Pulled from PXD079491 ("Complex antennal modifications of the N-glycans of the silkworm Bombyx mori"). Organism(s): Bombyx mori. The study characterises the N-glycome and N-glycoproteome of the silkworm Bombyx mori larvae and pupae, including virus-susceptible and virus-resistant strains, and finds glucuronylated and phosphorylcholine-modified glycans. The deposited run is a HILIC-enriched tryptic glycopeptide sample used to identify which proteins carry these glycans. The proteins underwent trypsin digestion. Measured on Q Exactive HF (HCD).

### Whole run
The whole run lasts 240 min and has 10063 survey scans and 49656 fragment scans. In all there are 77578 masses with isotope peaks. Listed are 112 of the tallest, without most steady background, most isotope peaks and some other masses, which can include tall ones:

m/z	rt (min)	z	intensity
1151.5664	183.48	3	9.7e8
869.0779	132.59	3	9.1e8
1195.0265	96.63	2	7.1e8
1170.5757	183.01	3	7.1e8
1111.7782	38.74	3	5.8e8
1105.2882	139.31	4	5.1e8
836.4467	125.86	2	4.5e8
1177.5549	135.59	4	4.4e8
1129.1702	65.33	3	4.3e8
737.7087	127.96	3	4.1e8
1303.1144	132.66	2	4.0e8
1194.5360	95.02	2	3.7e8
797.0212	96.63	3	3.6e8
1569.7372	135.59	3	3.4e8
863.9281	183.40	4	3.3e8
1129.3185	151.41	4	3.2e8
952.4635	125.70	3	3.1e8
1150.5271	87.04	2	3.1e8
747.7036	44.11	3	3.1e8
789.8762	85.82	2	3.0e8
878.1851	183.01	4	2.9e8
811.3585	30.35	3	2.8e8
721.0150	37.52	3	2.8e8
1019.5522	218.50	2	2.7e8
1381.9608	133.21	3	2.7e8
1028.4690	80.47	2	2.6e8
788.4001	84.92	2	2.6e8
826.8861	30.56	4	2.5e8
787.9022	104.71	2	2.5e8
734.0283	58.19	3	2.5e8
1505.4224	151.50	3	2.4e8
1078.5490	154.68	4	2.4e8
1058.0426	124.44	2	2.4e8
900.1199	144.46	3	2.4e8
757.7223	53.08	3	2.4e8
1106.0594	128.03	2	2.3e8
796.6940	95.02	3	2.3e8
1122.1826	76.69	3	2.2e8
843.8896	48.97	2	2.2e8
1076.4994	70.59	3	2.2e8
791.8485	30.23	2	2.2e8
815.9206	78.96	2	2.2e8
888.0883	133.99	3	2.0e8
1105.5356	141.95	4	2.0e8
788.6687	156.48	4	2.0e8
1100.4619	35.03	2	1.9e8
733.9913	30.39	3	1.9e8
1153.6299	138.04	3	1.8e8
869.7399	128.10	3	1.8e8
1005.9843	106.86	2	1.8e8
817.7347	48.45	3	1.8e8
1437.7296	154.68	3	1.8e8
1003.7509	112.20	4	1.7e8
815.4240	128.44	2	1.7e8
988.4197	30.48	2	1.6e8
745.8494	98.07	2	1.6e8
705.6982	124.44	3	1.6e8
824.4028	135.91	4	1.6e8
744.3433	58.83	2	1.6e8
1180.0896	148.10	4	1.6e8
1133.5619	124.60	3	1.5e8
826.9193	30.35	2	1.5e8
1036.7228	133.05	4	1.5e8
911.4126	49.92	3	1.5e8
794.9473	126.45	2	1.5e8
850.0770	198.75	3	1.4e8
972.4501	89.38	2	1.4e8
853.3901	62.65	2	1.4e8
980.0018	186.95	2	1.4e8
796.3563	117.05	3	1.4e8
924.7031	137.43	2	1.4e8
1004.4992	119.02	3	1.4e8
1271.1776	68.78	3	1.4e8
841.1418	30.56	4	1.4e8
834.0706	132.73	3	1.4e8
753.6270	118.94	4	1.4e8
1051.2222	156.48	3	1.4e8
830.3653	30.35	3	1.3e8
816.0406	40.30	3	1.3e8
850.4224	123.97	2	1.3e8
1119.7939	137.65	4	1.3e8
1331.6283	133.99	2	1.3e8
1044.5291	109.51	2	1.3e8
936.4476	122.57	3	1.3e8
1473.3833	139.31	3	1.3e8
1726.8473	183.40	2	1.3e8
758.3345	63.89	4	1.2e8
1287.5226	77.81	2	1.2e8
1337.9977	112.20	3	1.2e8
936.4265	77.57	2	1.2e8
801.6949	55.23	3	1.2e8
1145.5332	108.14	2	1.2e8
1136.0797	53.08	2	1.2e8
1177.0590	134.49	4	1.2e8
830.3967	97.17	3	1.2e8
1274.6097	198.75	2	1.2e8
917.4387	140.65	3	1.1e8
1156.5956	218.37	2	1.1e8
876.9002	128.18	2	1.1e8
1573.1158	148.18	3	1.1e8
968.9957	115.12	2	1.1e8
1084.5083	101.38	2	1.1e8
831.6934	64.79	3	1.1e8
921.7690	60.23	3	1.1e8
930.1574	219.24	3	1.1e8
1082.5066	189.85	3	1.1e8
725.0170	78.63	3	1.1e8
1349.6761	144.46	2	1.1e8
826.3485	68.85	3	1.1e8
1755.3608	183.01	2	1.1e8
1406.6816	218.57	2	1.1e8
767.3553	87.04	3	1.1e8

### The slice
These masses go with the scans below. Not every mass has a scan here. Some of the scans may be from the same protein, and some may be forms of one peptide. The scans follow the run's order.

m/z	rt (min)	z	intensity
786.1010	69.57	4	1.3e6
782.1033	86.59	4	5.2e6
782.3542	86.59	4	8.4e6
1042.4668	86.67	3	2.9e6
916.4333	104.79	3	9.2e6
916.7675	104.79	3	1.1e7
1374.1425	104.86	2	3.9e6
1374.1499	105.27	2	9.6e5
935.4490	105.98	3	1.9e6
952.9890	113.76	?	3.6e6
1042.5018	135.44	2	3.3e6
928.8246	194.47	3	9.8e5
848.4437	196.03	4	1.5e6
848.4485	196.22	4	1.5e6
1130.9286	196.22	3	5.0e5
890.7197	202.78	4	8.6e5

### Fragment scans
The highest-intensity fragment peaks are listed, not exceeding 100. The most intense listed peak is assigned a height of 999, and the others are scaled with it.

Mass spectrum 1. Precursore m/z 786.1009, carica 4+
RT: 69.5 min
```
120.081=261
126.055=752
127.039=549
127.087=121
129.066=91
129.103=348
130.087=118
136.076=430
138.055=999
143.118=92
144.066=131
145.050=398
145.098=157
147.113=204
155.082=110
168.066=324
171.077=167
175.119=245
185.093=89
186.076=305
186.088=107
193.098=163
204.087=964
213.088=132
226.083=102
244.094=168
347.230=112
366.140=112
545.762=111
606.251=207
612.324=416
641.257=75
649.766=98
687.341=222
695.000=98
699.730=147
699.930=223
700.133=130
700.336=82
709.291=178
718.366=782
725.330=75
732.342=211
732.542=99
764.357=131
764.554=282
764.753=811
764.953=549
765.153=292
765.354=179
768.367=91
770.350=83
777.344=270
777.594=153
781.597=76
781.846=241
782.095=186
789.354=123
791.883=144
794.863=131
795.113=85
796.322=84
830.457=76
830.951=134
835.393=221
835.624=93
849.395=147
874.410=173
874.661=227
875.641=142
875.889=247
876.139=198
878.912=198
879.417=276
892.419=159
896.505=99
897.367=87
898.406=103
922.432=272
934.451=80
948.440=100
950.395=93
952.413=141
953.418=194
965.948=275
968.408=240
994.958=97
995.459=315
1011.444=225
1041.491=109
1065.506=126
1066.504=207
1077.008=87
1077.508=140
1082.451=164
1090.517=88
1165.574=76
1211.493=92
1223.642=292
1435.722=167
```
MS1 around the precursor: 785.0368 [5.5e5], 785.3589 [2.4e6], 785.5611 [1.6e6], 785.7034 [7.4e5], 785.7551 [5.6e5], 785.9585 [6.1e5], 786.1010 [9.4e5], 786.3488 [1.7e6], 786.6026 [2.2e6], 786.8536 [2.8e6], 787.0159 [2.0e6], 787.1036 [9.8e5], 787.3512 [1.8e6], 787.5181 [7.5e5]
Best candidate: GGDGDHGISTANESSSSM(+15.99)PDPTEGHQNISLK
Certainty: very high
Could also be: none in contention
Protein: Glycylpeptide N-tetradecanoyltransferase (101735807, A0A8R2AJZ5)
Marked peaks: y1-18 129.103 | y1-17 130.087 | y1 147.113 | y3 347.230 | b13^2+ 606.251 | y11^2+ 612.324 | b14-17^2+ 641.257 | b14^2+ 649.766 | b8 709.291 | y13^2+ 718.366 | y20^3+ 725.330 | precursor-18^4+ 781.597 | precursor-17^4+ 781.846 | precursor-17^4+ 13C 782.095 | y14^2+ 791.883 | b9 796.322 | y15^2+ 835.393 | y24^3+ 849.395 | y16^2+ 878.912 | y16^2+ 13C 879.417 | y8 896.505 | b10 897.367 | y17^2+ 922.432 | b11-18 950.395 | y18^2+ 965.948 | b11 968.408 | b12 1082.451 | b13 1211.493 | y11 1223.642 | y13 1435.722

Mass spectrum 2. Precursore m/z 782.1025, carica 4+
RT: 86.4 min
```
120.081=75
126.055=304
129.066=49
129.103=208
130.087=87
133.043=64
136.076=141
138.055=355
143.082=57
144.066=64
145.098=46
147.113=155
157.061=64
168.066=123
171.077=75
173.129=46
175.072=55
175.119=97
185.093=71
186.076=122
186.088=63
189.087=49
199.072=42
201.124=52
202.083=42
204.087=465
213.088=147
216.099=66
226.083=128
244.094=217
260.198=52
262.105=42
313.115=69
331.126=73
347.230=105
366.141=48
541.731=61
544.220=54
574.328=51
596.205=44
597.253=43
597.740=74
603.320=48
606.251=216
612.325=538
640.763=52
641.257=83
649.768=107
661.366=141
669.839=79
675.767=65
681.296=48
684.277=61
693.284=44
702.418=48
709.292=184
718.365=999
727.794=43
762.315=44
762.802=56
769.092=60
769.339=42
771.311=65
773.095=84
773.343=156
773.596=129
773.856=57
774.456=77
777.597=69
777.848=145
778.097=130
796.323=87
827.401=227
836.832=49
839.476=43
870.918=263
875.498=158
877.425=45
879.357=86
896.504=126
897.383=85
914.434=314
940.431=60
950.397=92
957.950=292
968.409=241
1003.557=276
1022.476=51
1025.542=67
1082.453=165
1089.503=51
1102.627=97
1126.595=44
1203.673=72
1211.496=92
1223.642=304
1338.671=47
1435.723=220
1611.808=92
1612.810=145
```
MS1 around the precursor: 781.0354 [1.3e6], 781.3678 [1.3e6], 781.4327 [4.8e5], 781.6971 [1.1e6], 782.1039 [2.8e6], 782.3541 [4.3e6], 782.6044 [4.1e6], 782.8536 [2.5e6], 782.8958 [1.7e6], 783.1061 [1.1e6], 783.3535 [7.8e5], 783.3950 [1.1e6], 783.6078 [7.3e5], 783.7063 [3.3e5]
Against scan 1, the neutral mass is about 15.99 Da lighter. Recurring here: scan 1's b14^2+, y1, y3, y8, y11, y11^2+, y13 and y13^2+. Shifted by that mass, divided by the ion's charge: scan 1's y15^2+ to 827.401, y16^2+ to 870.918, y17^2+ to 914.434, y18^2+ to 957.950.
Best candidate: GGDGDHGISTANESSSSMPDPTEGHQNISLK
Certainty: very high
Could also be: none in contention
Protein: Glycylpeptide N-tetradecanoyltransferase (101735807, A0A8R2AJZ5)
Marked peaks: y1-18 129.103 | y1-17 130.087 | y1 147.113 | int(SS-18) 157.061 | int(ST-18) 171.077 | int(IS-28) 173.129 | int(SS) 175.072 | int(PD-28) 185.093 | int(AN) 186.088 | int(ST) 189.087 | int(IS) 201.124 | a3 202.083 | int(PD) 213.088 | int(NE-28) 216.099 | int(NE-18) 226.083 | int(NE) 244.094 | y2 260.198 | int(SSS) 262.105 | int(NES-18) 313.115 | int(NES) 331.126 | y3 347.230 | b12^2+ 541.731 | b7 596.205 | int(PDPTEG) 597.253 | b13-17^2+ 597.740 | y11-18^2+ 603.320 | b13^2+ 606.251 | y11^2+ 612.325 | b14-18^2+ 640.763 | b14-17^2+ 641.257 | b14^2+ 649.768 | y12^2+ 669.839 | a8 681.296 | b15-18^2+ 684.277 | b15^2+ 693.284 | y6 702.418 | b8 709.292 | y13^2+ 718.365 | b16-18^2+ 727.794 | b17-18^2+ 771.311 | precursor-18^4+ 777.597 | precursor-17^4+ 777.848 | precursor-17^4+ 13C 778.097 | b9 796.323 | y15^2+ 827.401 | b18-18^2+ 836.832 | y7 839.476 | y16^2+ 870.918 | b10-18 879.357 | y8 896.504 | y17^2+ 914.434 | b11-18 950.397 | y18^2+ 957.950 | b11 968.409 | y19^2+ 1022.476 | y9 1025.542 | b12 1082.453 | y10 1126.595 | b13 1211.496 | y11 1223.642 | y12 1338.671 | y13 1435.723
Probable second peptide in the scan: SNC(+57.02)TVQTLSGTGALR, 2+, precursor 782.90. Ions: y1 175.119 | y7 661.366 | y9 875.498 | y10 1003.557 | y11 1102.627 | y12 1203.673

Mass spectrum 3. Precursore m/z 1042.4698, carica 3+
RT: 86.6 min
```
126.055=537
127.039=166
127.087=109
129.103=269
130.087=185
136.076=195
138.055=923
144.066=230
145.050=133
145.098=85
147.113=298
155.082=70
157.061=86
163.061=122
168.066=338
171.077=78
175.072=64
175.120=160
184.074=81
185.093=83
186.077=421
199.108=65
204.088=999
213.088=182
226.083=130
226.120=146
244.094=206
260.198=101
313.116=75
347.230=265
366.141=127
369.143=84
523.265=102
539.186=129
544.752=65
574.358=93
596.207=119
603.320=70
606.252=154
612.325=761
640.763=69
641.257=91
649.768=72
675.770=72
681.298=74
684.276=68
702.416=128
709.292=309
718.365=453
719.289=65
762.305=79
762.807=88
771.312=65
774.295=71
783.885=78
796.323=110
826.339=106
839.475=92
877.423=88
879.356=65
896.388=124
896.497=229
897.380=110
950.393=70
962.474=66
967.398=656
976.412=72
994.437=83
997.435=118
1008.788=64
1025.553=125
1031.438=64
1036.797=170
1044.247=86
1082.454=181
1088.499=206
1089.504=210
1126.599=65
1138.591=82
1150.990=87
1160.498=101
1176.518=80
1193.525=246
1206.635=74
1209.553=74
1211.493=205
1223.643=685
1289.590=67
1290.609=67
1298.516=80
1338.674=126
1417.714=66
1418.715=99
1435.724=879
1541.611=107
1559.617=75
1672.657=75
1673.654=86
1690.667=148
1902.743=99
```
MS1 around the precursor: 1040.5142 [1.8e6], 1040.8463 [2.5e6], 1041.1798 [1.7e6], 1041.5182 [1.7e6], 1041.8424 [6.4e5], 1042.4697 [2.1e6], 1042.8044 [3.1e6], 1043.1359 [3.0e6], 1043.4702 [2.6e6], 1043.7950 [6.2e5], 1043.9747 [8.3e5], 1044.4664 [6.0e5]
Same neutral mass as scan 2, at another charge and at about the same time. Recurring here: that scan's y7, y8, y10, y11, y11^2+, y12, y13 and y13^2+.
Best candidate: GGDGDHGISTANESSSSMPDPTEGHQNISLK
Certainty: very high
Could also be: none in contention
Protein: Glycylpeptide N-tetradecanoyltransferase (101735807, A0A8R2AJZ5)
Marked peaks: y1-18 129.103 | y1-17 130.087 | y1 147.113 | int(SS-18) 157.061 | int(SS) 175.072 | int(PD-28) 185.093 | int(PT) 199.108 | int(PD) 213.088 | int(NE-18) 226.083 | int(NE) 244.094 | y2 260.198 | y3 347.230 | b6 539.186 | y5 574.358 | b7 596.207 | y11-18^2+ 603.320 | b13^2+ 606.252 | y11^2+ 612.325 | b14-18^2+ 640.763 | b14-17^2+ 641.257 | b14^2+ 649.768 | a8 681.298 | b15-18^2+ 684.276 | y6 702.416 | b8 709.292 | y13^2+ 718.365 | b17-18^2+ 771.312 | y14^2+ 783.885 | b9 796.323 | y7 839.475 | b10-18 879.356 | y8 896.497 | b10 897.380 | b11-18 950.393 | precursor-17^3+ 1036.797 | b12 1082.454 | y10 1126.599 | b13 1211.493 | y11 1223.643 | y12 1338.674 | y13-18 1417.714 | y13-18 13C 1418.715 | y13 1435.724 | b17-18 1541.611 | b17 1559.617 | b18-18 1672.657 | b18-17 1673.654 | b18 1690.667 | b20 1902.743
Probable second peptide in the scan: YGGEYQQPAAQPPGDDYEYTGGSGDGYQR, 3+, precursor 1042.77. Ions: y1 175.120 | y4 523.265 | b7 826.339 | y9 896.388 | y10 997.435 | y11 1160.498 | b11 1193.525

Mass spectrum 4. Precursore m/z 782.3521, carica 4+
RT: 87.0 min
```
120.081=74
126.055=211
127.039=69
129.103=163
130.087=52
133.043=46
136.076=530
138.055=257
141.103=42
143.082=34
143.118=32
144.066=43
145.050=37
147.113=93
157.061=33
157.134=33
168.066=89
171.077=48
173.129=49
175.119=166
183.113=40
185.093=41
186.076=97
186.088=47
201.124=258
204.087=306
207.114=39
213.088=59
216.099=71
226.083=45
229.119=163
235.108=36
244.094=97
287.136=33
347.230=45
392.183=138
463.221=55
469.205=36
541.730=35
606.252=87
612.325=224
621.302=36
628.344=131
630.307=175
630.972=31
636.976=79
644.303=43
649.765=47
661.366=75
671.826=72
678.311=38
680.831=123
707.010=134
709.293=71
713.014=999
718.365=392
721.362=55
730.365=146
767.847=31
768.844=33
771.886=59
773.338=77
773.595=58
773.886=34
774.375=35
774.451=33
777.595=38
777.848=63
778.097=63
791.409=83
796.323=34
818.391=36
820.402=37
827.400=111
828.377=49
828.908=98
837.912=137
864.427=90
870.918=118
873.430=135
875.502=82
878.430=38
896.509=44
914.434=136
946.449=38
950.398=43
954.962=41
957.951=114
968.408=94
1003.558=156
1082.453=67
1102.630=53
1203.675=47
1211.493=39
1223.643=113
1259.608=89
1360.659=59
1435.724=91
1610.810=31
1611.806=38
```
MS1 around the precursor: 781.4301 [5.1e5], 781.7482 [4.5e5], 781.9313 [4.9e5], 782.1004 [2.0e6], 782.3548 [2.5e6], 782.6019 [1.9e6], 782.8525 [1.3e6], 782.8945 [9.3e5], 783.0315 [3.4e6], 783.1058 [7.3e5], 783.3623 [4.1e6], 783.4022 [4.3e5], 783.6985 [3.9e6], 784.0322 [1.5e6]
Best candidate: GGDGDHGISTANESSSSMPDPTEGHQNISLK as its M+1 isotope
Certainty: high
Could also be: none in contention
Protein: Glycylpeptide N-tetradecanoyltransferase (101735807, A0A8R2AJZ5)
Marked peaks: y1-18 129.103 | y1-17 130.087 | y1 147.113 | int(TAN) 287.136 | y3 347.230 | b12^2+ 541.730 | b13^2+ 606.252 | y11^2+ 612.325 | b14^2+ 649.765 | b8 709.293 | y13^2+ 718.365 | y30^4+ 767.847 | precursor-18^4+ 777.595 | precursor-17^4+ 777.848 | precursor-17^4+ 13C 778.097 | b9 796.323 | y15-18^2+ 818.391 | y15^2+ 827.400 | y16^2+ 870.918 | y17^2+ 914.434 | b11-18 950.398 | y18^2+ 957.951 | b11 968.408 | b12 1082.453 | b13 1211.493 | y11 1223.643 | y13 1435.724

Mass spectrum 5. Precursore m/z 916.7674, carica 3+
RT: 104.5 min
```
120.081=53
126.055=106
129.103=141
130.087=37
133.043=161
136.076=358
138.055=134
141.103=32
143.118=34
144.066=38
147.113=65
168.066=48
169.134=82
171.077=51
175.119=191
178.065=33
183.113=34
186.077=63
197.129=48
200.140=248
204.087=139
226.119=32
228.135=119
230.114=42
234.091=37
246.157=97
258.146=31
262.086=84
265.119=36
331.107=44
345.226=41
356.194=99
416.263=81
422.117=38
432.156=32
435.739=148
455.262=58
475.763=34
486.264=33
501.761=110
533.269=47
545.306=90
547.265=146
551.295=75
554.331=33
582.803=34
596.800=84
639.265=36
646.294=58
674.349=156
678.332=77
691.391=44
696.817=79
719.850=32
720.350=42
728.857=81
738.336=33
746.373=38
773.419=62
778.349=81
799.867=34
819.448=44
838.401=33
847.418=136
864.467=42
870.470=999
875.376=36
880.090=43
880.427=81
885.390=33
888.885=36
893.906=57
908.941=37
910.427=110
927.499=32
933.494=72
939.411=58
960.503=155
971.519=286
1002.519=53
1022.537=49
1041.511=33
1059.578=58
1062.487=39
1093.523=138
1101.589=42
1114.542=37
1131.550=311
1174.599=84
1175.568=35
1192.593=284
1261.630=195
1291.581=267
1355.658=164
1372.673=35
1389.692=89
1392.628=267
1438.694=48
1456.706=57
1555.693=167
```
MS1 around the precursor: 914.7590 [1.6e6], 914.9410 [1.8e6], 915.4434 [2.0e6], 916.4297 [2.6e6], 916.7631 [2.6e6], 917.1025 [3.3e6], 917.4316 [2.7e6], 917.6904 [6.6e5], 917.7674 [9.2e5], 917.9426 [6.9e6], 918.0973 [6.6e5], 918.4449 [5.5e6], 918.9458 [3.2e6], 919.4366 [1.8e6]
Best candidate: NLQVVHQNC(+57.02)VYTC(+57.02)C(+57.02)TPVEEAVAR as its M+1 isotope
Certainty: very high
Could also be: none in contention
Protein: Aminotransferase class I/classII large domain-containing protein (101742893, A0A8R2ANJ4)
Marked peaks: imm. C(cam) 133.043 | imm. Y 136.076 | int(PV-28) 169.134 | y1 175.119 | int(PV) 197.129 | a2 200.140 | b2 228.135 | int(TC(+57.02)-28) 234.091 | y2 246.157 | int(TC(+57.02)) 262.086 | int(YT) 265.119 | y3 345.226 | b3 356.194 | y4 416.263 | int(TC(+57.02)C(+57.02)) 422.117 | y8^2+ 435.739 | b4 455.262 | y9^2+ 486.264 | y5 545.306 | b9^2+ 547.265 | b5 554.331 | b10^2+ 596.800 | y11^2+ 646.294 | y6 674.349 | b11^2+ 678.332 | b6 691.391 | y12^2+ 696.817 | b12-18^2+ 719.850 | b12-18^2+ 13C 720.350 | b12^2+ 728.857 | y7 773.419 | y13^2+ 778.349 | b13-18^2+ 799.867 | b7 819.448 | y8 870.470 | b14^2+ 888.885 | precursor-18^3+ 910.427 | b8 933.494 | b15^2+ 939.411 | y9 971.519 | b9 1093.523 | y10 1131.550 | b10-17 1175.568 | b10 1192.593 | y11 1291.581 | b11 1355.658 | y12 1392.628 | b12-18 1438.694 | b12 1456.706 | y13 1555.693

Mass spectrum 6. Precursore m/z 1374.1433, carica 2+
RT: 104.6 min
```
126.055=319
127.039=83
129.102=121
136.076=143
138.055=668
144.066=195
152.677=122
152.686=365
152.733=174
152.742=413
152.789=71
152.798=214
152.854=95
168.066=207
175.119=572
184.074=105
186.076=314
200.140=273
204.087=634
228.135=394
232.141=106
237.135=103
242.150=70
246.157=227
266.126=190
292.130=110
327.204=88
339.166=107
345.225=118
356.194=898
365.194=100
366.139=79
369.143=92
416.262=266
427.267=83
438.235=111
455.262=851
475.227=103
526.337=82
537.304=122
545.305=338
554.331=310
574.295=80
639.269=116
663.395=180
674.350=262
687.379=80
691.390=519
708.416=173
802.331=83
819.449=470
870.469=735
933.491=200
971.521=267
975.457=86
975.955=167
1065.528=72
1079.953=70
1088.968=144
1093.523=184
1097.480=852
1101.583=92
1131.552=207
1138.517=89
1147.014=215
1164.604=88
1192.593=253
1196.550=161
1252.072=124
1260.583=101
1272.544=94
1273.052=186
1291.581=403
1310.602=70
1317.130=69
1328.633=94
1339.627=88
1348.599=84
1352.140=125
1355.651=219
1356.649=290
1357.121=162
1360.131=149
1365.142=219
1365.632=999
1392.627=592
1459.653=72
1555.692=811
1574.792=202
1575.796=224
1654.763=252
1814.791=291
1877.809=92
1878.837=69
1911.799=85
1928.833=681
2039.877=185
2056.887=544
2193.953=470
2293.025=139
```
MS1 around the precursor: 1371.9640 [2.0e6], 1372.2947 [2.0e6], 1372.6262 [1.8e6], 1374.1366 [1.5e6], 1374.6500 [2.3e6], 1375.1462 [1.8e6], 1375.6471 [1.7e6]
Best candidate: NLQVVHQNC(+57.02)VYTC(+57.02)C(+57.02)TPVEEAVAR
Certainty: very high
Could also be: none in contention
Protein: Aminotransferase class I/classII large domain-containing protein (101742893, A0A8R2ANJ4)
Marked peaks: imm. Y 136.076 | y1 175.119 | a2 200.140 | b2 228.135 | int(VH) 237.135 | int(LQ) 242.150 | y2 246.157 | int(HQ) 266.126 | int(QVV) 327.204 | b3-17 339.166 | y3 345.225 | b3 356.194 | int(VHQ) 365.194 | y4 416.262 | a4 427.267 | b4-17 438.235 | b4 455.262 | a5 526.337 | b5-17 537.304 | y5 545.305 | b5 554.331 | a6 663.395 | y6 674.350 | b6 691.390 | b7 819.449 | y8 870.469 | b8 933.491 | y9 971.521 | a9 1065.528 | y18-17^2+ 1088.968 | b9 1093.523 | y18^2+ 1097.480 | y10 1131.552 | y19^2+ 1147.014 | a10 1164.604 | b10 1192.593 | y20^2+ 1196.550 | y21-17^2+ 1252.072 | y21^2+ 1260.583 | y11 1291.581 | y22^2+ 1317.130 | b11 1355.651 | b11 13C 1356.649 | precursor-18^2+ 1365.142 | precursor-17^2+ 1365.632 | y12 1392.627 | y13 1555.692 | y14 1654.763 | y15 1814.791 | b15 1877.809 | y16-17 1911.799 | y16 1928.833 | y17-17 2039.877 | y17 2056.887 | y18 2193.953 | y19 2293.025

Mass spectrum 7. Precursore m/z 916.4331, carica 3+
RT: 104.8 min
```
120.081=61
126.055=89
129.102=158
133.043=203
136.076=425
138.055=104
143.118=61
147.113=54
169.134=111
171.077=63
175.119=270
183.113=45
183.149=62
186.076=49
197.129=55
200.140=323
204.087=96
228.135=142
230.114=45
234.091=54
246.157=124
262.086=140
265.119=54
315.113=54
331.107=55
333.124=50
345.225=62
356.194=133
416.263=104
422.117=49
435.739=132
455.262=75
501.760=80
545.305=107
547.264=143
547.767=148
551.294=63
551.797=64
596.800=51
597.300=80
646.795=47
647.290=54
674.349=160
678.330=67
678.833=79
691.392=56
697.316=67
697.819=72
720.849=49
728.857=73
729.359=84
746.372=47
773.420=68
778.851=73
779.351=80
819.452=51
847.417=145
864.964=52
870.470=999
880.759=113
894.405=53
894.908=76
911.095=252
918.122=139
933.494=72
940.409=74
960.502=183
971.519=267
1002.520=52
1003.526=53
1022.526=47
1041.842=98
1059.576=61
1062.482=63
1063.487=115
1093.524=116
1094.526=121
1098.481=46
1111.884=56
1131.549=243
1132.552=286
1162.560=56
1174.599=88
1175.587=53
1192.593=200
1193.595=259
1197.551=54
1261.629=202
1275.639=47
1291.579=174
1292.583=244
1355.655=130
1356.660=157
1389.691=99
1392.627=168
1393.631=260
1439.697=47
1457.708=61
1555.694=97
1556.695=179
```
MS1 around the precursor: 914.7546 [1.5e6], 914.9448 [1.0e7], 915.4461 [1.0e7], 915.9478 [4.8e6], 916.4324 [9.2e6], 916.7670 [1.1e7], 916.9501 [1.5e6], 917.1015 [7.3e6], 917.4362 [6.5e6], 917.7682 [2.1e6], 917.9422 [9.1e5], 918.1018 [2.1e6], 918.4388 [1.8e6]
The same neutral mass as scan 6, at another charge and at about the same time. The peaks in common include that scan's y5, y6, y8, y9, y10, y11, y12 and y13.
Best candidate: NLQVVHQNC(+57.02)VYTC(+57.02)C(+57.02)TPVEEAVAR
Certainty: very high
Could also be: none in contention
Protein: Aminotransferase class I/classII large domain-containing protein (101742893, A0A8R2ANJ4)
Marked peaks: imm. C(cam) 133.043 | imm. Y 136.076 | int(PV-28) 169.134 | y1 175.119 | int(PV) 197.129 | a2 200.140 | b2 228.135 | int(TC(+57.02)-28) 234.091 | y2 246.157 | int(TC(+57.02)) 262.086 | int(YT) 265.119 | y3 345.225 | b3 356.194 | y4 416.263 | int(TC(+57.02)C(+57.02)) 422.117 | y8^2+ 435.739 | b4 455.262 | y5 545.305 | b9^2+ 547.264 | b9^2+ 13C 547.767 | b10^2+ 596.800 | y6 674.349 | b11^2+ 678.330 | b11^2+ 13C 678.833 | b6 691.392 | b12^2+ 728.857 | b12^2+ 13C 729.359 | y7 773.420 | b7 819.452 | y8 870.470 | b8 933.494 | y9 971.519 | b9 1093.524 | b9 13C 1094.526 | y10 1131.549 | y10 13C 1132.552 | b10 1192.593 | b10 13C 1193.595 | y11 1291.579 | y11 13C 1292.583 | b11 1355.655 | b11 13C 1356.660 | y12 1392.627 | y12 13C 1393.631 | y13 1555.694 | y13 13C 1556.695

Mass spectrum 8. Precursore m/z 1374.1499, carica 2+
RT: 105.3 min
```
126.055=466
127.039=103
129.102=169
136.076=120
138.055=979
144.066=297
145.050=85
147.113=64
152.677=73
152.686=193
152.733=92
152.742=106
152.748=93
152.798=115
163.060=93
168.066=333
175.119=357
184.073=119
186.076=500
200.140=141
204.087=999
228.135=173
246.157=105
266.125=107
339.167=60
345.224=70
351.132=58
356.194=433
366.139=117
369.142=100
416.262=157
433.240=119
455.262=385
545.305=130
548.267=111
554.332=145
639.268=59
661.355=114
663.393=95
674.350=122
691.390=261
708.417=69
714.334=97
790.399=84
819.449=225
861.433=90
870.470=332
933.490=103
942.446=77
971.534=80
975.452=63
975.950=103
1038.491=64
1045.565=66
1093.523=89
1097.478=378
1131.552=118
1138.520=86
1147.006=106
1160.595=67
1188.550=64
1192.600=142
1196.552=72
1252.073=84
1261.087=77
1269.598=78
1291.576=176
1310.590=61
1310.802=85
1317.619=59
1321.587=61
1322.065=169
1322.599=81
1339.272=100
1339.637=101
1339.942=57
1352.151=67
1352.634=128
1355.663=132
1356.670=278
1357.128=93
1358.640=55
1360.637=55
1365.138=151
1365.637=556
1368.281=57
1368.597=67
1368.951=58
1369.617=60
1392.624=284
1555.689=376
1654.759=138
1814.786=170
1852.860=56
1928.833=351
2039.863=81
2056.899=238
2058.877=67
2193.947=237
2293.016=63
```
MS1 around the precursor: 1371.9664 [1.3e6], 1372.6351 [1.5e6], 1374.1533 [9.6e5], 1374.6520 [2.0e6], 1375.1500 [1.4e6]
The same neutral mass as scan 7, in a different charge state and at about the same time. Recurring here: scan 7's y4, y5, y6, y8, y10, y11, y12 and y13.
Best candidate: NLQVVHQNC(+57.02)VYTC(+57.02)C(+57.02)TPVEEAVAR
Certainty: very high
Could also be: none in contention
Protein: Aminotransferase class I/classII large domain-containing protein (101742893, A0A8R2ANJ4)
Marked peaks: imm. Y 136.076 | y1 175.119 | a2 200.140 | b2 228.135 | y2 246.157 | int(HQ) 266.125 | b3-17 339.167 | y3 345.224 | b3 356.194 | y4 416.262 | b4 455.262 | y5 545.305 | b5 554.332 | a6 663.393 | y6 674.350 | b6 691.390 | b7 819.449 | y8 870.470 | b8 933.490 | b9 1093.523 | y18^2+ 1097.478 | y10 1131.552 | y19^2+ 1147.006 | b10 1192.600 | y20^2+ 1196.552 | y21-17^2+ 1252.073 | y11 1291.576 | b11 1355.663 | precursor-18^2+ 1365.138 | precursor-17^2+ 1365.637 | y12 1392.624 | y13 1555.689 | y14 1654.759 | y15 1814.786 | y16 1928.833 | y17-17 2039.863 | y17 2056.899 | y18 2193.947 | y19 2293.016

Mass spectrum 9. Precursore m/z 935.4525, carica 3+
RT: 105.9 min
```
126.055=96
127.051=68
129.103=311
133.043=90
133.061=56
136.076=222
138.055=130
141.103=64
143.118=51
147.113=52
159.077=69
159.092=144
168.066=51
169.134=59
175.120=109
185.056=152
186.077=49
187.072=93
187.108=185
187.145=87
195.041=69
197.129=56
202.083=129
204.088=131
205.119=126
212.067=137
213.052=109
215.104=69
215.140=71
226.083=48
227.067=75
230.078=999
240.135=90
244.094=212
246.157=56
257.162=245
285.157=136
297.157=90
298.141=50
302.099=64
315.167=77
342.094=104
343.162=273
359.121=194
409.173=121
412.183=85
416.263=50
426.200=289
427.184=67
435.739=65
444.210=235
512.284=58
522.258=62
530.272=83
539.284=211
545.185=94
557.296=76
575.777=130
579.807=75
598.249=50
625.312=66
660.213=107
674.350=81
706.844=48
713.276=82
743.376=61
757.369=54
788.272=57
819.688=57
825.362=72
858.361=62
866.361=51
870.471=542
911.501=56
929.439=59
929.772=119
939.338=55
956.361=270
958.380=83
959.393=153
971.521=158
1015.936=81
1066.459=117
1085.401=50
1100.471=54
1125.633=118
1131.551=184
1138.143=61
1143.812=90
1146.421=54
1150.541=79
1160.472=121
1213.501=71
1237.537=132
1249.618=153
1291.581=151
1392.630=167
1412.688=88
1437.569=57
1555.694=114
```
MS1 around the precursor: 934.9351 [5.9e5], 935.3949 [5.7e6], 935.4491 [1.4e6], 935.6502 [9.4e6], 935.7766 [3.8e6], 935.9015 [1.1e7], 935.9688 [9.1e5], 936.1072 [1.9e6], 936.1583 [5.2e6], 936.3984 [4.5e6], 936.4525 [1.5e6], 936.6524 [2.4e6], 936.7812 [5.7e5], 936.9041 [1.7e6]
Against scan 8, the neutral mass is about 57.05 Da heavier. Recurring here: that scan's y2, y4, y6, y8, y10, y11, y12 and y13. Shifted by that mass: scan 8's b11 to 1412.688.
Best candidate: (+57.02)-NLQVVHQNC(+57.02)VYTC(+57.02)C(+57.02)TPVEEAVAR
Certainty: low
Could also be: none in contention
Protein: Aminotransferase class I/classII large domain-containing protein (101742893, A0A8R2ANJ4), if the peptide is right
Marked peaks: imm. C(cam) 133.043 | imm. Y 136.076 | y1 175.120 | y2 246.157 | a2 257.162 | b2 285.157 | y4 416.263 | y8^2+ 435.739 | b4 512.284 | b9^2+ 575.777 | b10^2+ 625.312 | y6 674.350 | b11^2+ 706.844 | b12^2+ 757.369 | y8 870.471 | precursor-18^3+ 929.439 | precursor-17^3+ 929.772 | y9 971.521 | y10 1131.551 | b9 1150.541 | b10 1249.618 | y11 1291.581 | y12 1392.630 | b11 1412.688 | y13 1555.694

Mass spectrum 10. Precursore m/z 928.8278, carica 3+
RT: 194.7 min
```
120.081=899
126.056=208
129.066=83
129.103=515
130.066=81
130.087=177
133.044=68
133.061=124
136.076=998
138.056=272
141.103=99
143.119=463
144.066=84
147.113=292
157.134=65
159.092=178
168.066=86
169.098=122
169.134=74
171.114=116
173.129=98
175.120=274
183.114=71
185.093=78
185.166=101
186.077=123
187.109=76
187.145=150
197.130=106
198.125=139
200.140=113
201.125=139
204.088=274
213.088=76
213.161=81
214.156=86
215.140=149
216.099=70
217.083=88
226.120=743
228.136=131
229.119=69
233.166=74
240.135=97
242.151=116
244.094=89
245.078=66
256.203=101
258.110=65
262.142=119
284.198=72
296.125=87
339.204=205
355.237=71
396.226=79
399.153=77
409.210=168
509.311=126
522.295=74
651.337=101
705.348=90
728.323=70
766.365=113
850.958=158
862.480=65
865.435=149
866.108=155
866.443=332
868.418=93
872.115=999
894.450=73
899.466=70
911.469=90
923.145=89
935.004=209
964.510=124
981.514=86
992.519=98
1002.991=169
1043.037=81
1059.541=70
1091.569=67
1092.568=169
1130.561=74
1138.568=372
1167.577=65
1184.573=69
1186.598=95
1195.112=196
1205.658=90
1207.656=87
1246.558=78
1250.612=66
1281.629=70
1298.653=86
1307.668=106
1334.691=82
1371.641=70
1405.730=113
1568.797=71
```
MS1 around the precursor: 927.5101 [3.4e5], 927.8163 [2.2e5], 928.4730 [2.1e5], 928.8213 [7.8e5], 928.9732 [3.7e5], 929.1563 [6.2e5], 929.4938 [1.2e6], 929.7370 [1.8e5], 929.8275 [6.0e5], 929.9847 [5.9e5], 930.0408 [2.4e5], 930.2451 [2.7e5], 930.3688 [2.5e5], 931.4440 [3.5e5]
Best candidate: GLPQLGTLGAGNHYAEIQVVDEIFDK
Certainty: very high
Could also be: none in contention
Protein: RNA-splicing ligase RtcB homolog (101739631, A0A8R2AGW5)
Marked peaks: imm. F 120.081 | y1-18 129.103 | y1-17 130.087 | imm. Y 136.076 | a2 143.119 | y1 147.113 | b2 171.114 | int(LGA) 242.151 | y2 262.142 | int(LPQ) 339.204 | b4 396.226 | y3 409.210 | b5 509.311 | y4 522.295 | y5 651.337 | y6 766.365 | y7 865.435 | y24^3+ 872.115 | precursor-17^3+ 923.145 | y8 964.510 | y18^2+ 1002.991 | y19^2+ 1059.541 | y9 1092.568 | y21^2+ 1138.568 | y22-17^2+ 1186.598 | y22^2+ 1195.112 | y10 1205.658 | y24-18^2+ 1298.653 | y24^2+ 1307.668 | y11 1334.691 | y12 1405.730 | y13 1568.797

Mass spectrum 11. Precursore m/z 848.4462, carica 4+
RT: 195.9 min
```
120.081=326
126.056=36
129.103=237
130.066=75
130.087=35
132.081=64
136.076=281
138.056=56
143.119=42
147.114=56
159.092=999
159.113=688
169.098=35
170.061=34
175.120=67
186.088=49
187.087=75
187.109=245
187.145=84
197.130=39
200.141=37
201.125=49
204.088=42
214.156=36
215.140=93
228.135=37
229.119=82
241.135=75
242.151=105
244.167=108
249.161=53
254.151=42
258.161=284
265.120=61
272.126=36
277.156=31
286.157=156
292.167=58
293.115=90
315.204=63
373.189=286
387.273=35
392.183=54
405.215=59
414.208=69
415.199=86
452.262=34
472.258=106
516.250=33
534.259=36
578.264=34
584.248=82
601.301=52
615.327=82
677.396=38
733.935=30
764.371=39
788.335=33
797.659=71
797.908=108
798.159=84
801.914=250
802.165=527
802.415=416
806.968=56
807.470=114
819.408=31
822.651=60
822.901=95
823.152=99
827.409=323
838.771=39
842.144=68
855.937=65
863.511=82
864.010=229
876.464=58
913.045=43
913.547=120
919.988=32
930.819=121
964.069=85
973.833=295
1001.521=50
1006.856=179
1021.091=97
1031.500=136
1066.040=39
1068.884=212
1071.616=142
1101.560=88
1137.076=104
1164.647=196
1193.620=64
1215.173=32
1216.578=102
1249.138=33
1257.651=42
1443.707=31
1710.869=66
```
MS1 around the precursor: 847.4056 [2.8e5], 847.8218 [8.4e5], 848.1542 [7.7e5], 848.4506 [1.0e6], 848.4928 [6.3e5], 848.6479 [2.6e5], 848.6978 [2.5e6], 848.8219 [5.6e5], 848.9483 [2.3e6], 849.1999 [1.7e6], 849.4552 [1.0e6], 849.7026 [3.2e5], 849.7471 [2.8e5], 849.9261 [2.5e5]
Best candidate: SVWVEYIQLAAEYKPAVNLGQGFPDYHAPK
Certainty: very high
Could also be: none in contention
Protein: Aminotransferase class I/classII large domain-containing protein (101742893, A0A8R2ANJ4)
Marked peaks: imm. F 120.081 | y1-18 129.103 | y1-17 130.087 | imm. Y 136.076 | y1 147.114 | imm. W 159.092 | a2 159.113 | b2-18 169.098 | int(GQ) 186.088 | b2 187.109 | int(NL-28) 200.141 | int(VE-28) 201.125 | int(IQ-28) 214.156 | int(NL) 228.135 | int(VE) 229.119 | int(IQ) 242.151 | y2 244.167 | int(YI-28) 249.161 | int(VW-28) 258.161 | int(EY-28) 265.120 | int(AAE) 272.126 | int(YI) 277.156 | int(VW) 286.157 | int(YK) 292.167 | int(EY) 293.115 | y3 315.204 | b3 373.189 | int(VEY) 392.183 | int(YIQ) 405.215 | y7^2+ 414.208 | int(WVE) 415.199 | y4 452.262 | b4 472.258 | y9^2+ 516.250 | int(EYIQ) 534.259 | int(WVEY) 578.264 | int(PDYHA) 584.248 | b5 601.301 | y5 615.327 | b6 764.371 | y28^4+ 801.914 | y28^4+ 13C 802.165 | y28^4+ 13C2 802.415 | y7 827.409 | y23^3+ 838.771 | y16^2+ 855.937 | y24^3+ 876.464 | y17^2+ 919.988 | y25^3+ 930.819 | y26^3+ 973.833 | y18^2+ 1001.521 | y27^3+ 1006.856 | y9 1031.500 | y19^2+ 1066.040 | y28^3+ 1068.884 | y20^2+ 1101.560 | y21^2+ 1137.076 | y22^2+ 1193.620 | y11 1216.578 | y23-17^2+ 1249.138 | y23^2+ 1257.651 | y13 1443.707 | y16 1710.869

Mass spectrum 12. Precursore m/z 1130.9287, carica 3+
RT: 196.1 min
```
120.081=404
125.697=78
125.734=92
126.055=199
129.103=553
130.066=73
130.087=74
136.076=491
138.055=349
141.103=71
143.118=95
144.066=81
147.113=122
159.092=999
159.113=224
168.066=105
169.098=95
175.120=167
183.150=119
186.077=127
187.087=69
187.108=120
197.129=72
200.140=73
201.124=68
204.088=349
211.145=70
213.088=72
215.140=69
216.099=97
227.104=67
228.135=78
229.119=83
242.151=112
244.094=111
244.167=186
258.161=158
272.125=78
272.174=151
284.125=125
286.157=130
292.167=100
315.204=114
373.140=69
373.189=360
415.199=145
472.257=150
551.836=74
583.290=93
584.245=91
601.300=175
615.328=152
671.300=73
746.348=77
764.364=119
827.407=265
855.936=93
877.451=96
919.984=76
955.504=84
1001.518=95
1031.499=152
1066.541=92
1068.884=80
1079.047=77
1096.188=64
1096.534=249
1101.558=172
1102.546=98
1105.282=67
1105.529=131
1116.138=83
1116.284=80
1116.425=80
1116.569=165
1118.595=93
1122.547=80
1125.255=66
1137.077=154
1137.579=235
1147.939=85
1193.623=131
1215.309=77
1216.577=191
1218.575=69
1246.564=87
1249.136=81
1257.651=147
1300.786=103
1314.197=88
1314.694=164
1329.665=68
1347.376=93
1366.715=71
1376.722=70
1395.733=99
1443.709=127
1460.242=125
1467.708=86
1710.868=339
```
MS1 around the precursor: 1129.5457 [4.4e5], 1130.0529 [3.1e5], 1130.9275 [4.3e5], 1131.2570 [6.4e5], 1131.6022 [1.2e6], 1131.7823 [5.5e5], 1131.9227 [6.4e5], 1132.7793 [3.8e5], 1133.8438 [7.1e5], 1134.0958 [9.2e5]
Same neutral mass as scan 11, at another charge and at about the same time. Shared peaks include that scan's y16^2+, y17^2+, y18^2+, y20^2+, y21^2+, y22^2+, y23^2+ and y28^3+.
Best candidate: SVWVEYIQLAAEYKPAVNLGQGFPDYHAPK
Certainty: very high
Could also be: none in contention
Protein: Aminotransferase class I/classII large domain-containing protein (101742893, A0A8R2ANJ4)
Marked peaks: imm. F 120.081 | y1-18 129.103 | y1-17 130.087 | imm. Y 136.076 | y1 147.113 | imm. W 159.092 | a2 159.113 | b2-18 169.098 | b2 187.108 | int(NL-28) 200.140 | int(VE-28) 201.124 | int(PD) 213.088 | int(NL) 228.135 | int(VE) 229.119 | int(IQ) 242.151 | y2 244.167 | int(VW-28) 258.161 | int(AAE) 272.125 | int(VW) 286.157 | int(YK) 292.167 | y3 315.204 | b3 373.189 | int(WVE) 415.199 | b4 472.257 | b5-18 583.290 | int(PDYHA) 584.245 | b5 601.300 | y5 615.328 | b6-18 746.348 | b6 764.364 | y7 827.407 | y16^2+ 855.936 | b7 877.451 | y17^2+ 919.984 | y18^2+ 1001.518 | y9 1031.499 | y28^3+ 1068.884 | y20^2+ 1101.558 | b9 1118.595 | y21^2+ 1137.077 | y21^2+ 13C 1137.579 | y22^2+ 1193.623 | y11 1216.577 | y23-17^2+ 1249.136 | y23^2+ 1257.651 | y24^2+ 1314.197 | y24^2+ 13C 1314.694 | y12 1329.665 | y25^2+ 1395.733 | y13 1443.709 | y26^2+ 1460.242 | y16 1710.868

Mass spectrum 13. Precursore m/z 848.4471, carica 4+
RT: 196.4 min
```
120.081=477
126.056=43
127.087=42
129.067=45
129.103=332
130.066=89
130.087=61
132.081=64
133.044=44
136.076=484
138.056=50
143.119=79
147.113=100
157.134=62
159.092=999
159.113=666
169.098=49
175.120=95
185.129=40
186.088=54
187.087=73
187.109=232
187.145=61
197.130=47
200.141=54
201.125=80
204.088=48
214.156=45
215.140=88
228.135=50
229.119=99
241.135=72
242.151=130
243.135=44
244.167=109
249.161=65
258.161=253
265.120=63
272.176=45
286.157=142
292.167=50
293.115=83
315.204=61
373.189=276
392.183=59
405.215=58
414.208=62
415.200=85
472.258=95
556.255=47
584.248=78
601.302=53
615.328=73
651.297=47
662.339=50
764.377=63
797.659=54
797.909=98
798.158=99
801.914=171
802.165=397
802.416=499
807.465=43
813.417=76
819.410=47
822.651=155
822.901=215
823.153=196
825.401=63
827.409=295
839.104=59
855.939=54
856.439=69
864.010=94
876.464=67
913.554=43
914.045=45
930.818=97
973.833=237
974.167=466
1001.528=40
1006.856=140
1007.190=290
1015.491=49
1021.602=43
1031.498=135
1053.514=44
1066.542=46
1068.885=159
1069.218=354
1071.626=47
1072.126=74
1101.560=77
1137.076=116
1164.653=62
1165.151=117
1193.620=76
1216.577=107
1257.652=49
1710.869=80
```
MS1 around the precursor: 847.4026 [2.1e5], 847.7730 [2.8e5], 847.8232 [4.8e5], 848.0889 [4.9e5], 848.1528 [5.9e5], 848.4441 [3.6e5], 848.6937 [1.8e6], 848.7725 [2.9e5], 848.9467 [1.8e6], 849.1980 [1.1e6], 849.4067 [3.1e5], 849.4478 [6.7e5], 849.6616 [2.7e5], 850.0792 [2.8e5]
Same precursor as scan 11. Recurring here: that scan's y22^2+, y23^2+, y24^3+, y25^3+, y26^3+, y27^3+, y28^3+ and y28^4+.
Best candidate: SVWVEYIQLAAEYKPAVNLGQGFPDYHAPK
Certainty: very high
Could also be: none in contention
Protein: Aminotransferase class I/classII large domain-containing protein (101742893, A0A8R2ANJ4)
Marked peaks: imm. F 120.081 | y1-18 129.103 | y1-17 130.087 | imm. Y 136.076 | y1 147.113 | int(LA-28) 157.134 | imm. W 159.092 | a2 159.113 | b2-18 169.098 | int(LA) 185.129 | int(GQ) 186.088 | b2 187.109 | int(NL-28) 200.141 | int(VE-28) 201.125 | int(IQ-28) 214.156 | int(NL) 228.135 | int(VE) 229.119 | int(IQ) 242.151 | y2 244.167 | int(VW-28) 258.161 | int(EY-28) 265.120 | int(VW) 286.157 | int(YK) 292.167 | int(EY) 293.115 | y3 315.204 | b3 373.189 | int(VEY) 392.183 | int(YIQ) 405.215 | y7^2+ 414.208 | int(WVE) 415.200 | b4 472.258 | int(PDYHA) 584.248 | b5 601.302 | y5 615.328 | y28^4+ 801.914 | y28^4+ 13C 802.165 | y28^4+ 13C2 802.416 | y7 827.409 | y16^2+ 855.939 | y16^2+ 13C 856.439 | y24^3+ 876.464 | y25^3+ 930.818 | y26^3+ 973.833 | y26^3+ 13C 974.167 | y27^3+ 1006.856 | y27^3+ 13C 1007.190 | y9 1031.498 | y28^3+ 1068.885 | y28^3+ 13C 1069.218 | y20^2+ 1101.560 | y21^2+ 1137.076 | y22^2+ 1193.620 | y11 1216.577 | y23^2+ 1257.652 | y16 1710.869

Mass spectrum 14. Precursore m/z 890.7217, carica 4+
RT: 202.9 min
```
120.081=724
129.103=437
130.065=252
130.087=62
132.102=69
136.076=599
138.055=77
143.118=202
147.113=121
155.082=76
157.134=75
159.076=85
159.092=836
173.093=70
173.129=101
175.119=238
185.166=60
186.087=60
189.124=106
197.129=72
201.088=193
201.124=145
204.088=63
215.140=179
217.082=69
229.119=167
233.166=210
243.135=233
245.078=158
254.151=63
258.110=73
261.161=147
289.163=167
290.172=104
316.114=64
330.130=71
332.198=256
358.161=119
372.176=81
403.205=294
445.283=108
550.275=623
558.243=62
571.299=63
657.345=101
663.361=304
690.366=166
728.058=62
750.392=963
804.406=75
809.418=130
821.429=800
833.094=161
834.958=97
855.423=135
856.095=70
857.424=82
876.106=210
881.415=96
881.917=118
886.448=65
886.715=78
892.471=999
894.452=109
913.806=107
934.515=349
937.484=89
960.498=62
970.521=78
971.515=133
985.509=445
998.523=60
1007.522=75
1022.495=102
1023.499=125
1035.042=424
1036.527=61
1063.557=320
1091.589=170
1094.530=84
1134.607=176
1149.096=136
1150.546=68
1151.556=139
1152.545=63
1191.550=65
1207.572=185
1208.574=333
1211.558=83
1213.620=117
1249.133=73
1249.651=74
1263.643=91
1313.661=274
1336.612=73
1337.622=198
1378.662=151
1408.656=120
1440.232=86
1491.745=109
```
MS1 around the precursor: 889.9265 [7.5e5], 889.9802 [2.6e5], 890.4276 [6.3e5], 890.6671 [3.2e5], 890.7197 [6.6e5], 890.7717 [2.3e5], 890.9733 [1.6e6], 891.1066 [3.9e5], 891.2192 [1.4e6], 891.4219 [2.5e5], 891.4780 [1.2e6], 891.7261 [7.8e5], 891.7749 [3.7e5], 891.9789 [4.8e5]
Best candidate: FIALKPKPQGDDISSADWVLDEAELASLFNNR
Certainty: very high
Could also be: none in contention
Protein: Aminotransferase class I/classII large domain-containing protein (101742893, A0A8R2ANJ4)
Marked peaks: imm. F 120.081 | int(SA) 159.076 | imm. W 159.092 | int(EA-28) 173.093 | int(IS-28) 173.129 | y1 175.119 | int(QG) 186.087 | int(EA) 201.088 | int(IS) 201.124 | int(EL-28) 215.140 | int(DE-28) 217.082 | int(DI) 229.119 | a2 233.166 | int(EL) 243.135 | int(DE) 245.078 | b2 261.161 | y2 289.163 | int(DEA) 316.114 | int(EAE) 330.130 | b3 332.198 | int(LDE) 358.161 | y3 403.205 | b4 445.283 | y4 550.275 | b18^3+ 657.345 | y5 663.361 | b19^3+ 690.366 | b20^3+ 728.058 | y6 750.392 | y7-17 804.406 | b22^3+ 809.418 | y7 821.429 | b23^3+ 833.094 | b16^2+ 834.958 | b24^3+ 876.106 | precursor-17^4+ 886.448 | b17^2+ 892.471 | b25^3+ 913.806 | y8 934.515 | b26^3+ 937.484 | b18^2+ 985.509 | b19^2+ 1035.042 | y9 1063.557 | b20^2+ 1091.589 | b21^2+ 1149.096 | b22^2+ 1213.620 | b23^2+ 1249.133 | y11 1263.643 | b24^2+ 1313.661 | y12 1378.662 | b27-18^2+ 1440.232 | y13 1491.745

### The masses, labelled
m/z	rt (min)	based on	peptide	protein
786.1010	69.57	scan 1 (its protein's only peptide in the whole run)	GGDGDHGISTANESSSSM(+15.99)PDPTEGHQNISLK	Glycylpeptide N-tetradecanoyltransferase (A0A8R2AJZ5) (rests on one peptide)
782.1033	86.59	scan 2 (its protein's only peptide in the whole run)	GGDGDHGISTANESSSSMPDPTEGHQNISLK	Glycylpeptide N-tetradecanoyltransferase (A0A8R2AJZ5) (rests on one peptide)
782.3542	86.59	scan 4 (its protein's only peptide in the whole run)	GGDGDHGISTANESSSSMPDPTEGHQNISLK as its M+1 isotope	Glycylpeptide N-tetradecanoyltransferase (A0A8R2AJZ5) (rests on one peptide)
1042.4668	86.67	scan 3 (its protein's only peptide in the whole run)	GGDGDHGISTANESSSSMPDPTEGHQNISLK	Glycylpeptide N-tetradecanoyltransferase (A0A8R2AJZ5) (rests on one peptide)
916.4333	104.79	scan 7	NLQVVHQNC(+57.02)VYTC(+57.02)C(+57.02)TPVEEAVAR	Aminotransferase class I/classII large domain-containing protein (A0A8R2ANJ4)
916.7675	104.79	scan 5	NLQVVHQNC(+57.02)VYTC(+57.02)C(+57.02)TPVEEAVAR as its M+1 isotope	Aminotransferase class I/classII large domain-containing protein (A0A8R2ANJ4)
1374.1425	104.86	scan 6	NLQVVHQNC(+57.02)VYTC(+57.02)C(+57.02)TPVEEAVAR	Aminotransferase class I/classII large domain-containing protein (A0A8R2ANJ4)
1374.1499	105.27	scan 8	NLQVVHQNC(+57.02)VYTC(+57.02)C(+57.02)TPVEEAVAR	Aminotransferase class I/classII large domain-containing protein (A0A8R2ANJ4)
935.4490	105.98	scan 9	(+57.02)-NLQVVHQNC(+57.02)VYTC(+57.02)C(+57.02)TPVEEAVAR (uncertain)	Aminotransferase class I/classII large domain-containing protein (A0A8R2ANJ4), if the peptide is right
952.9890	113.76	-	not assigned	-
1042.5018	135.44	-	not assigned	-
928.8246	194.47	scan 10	GLPQLGTLGAGNHYAEIQVVDEIFDK	RNA-splicing ligase RtcB homolog (A0A8R2AGW5)
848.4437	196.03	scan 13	SVWVEYIQLAAEYKPAVNLGQGFPDYHAPK	Aminotransferase class I/classII large domain-containing protein (A0A8R2ANJ4)
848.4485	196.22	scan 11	SVWVEYIQLAAEYKPAVNLGQGFPDYHAPK	Aminotransferase class I/classII large domain-containing protein (A0A8R2ANJ4)
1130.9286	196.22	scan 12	SVWVEYIQLAAEYKPAVNLGQGFPDYHAPK	Aminotransferase class I/classII large domain-containing protein (A0A8R2ANJ4)
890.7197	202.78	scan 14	FIALKPKPQGDDISSADWVLDEAELASLFNNR	Aminotransferase class I/classII large domain-containing protein (A0A8R2ANJ4)

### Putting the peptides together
- Scans 5, 6, 7, 8, 11, 12, 13 and 14: 3 peptides of Aminotransferase class I/classII large domain-containing protein (101742893, A0A8R2ANJ4). These scans cover residues 52-81, 179-210 and 304-326 of its 458 residues. Scan 9 may belong here too.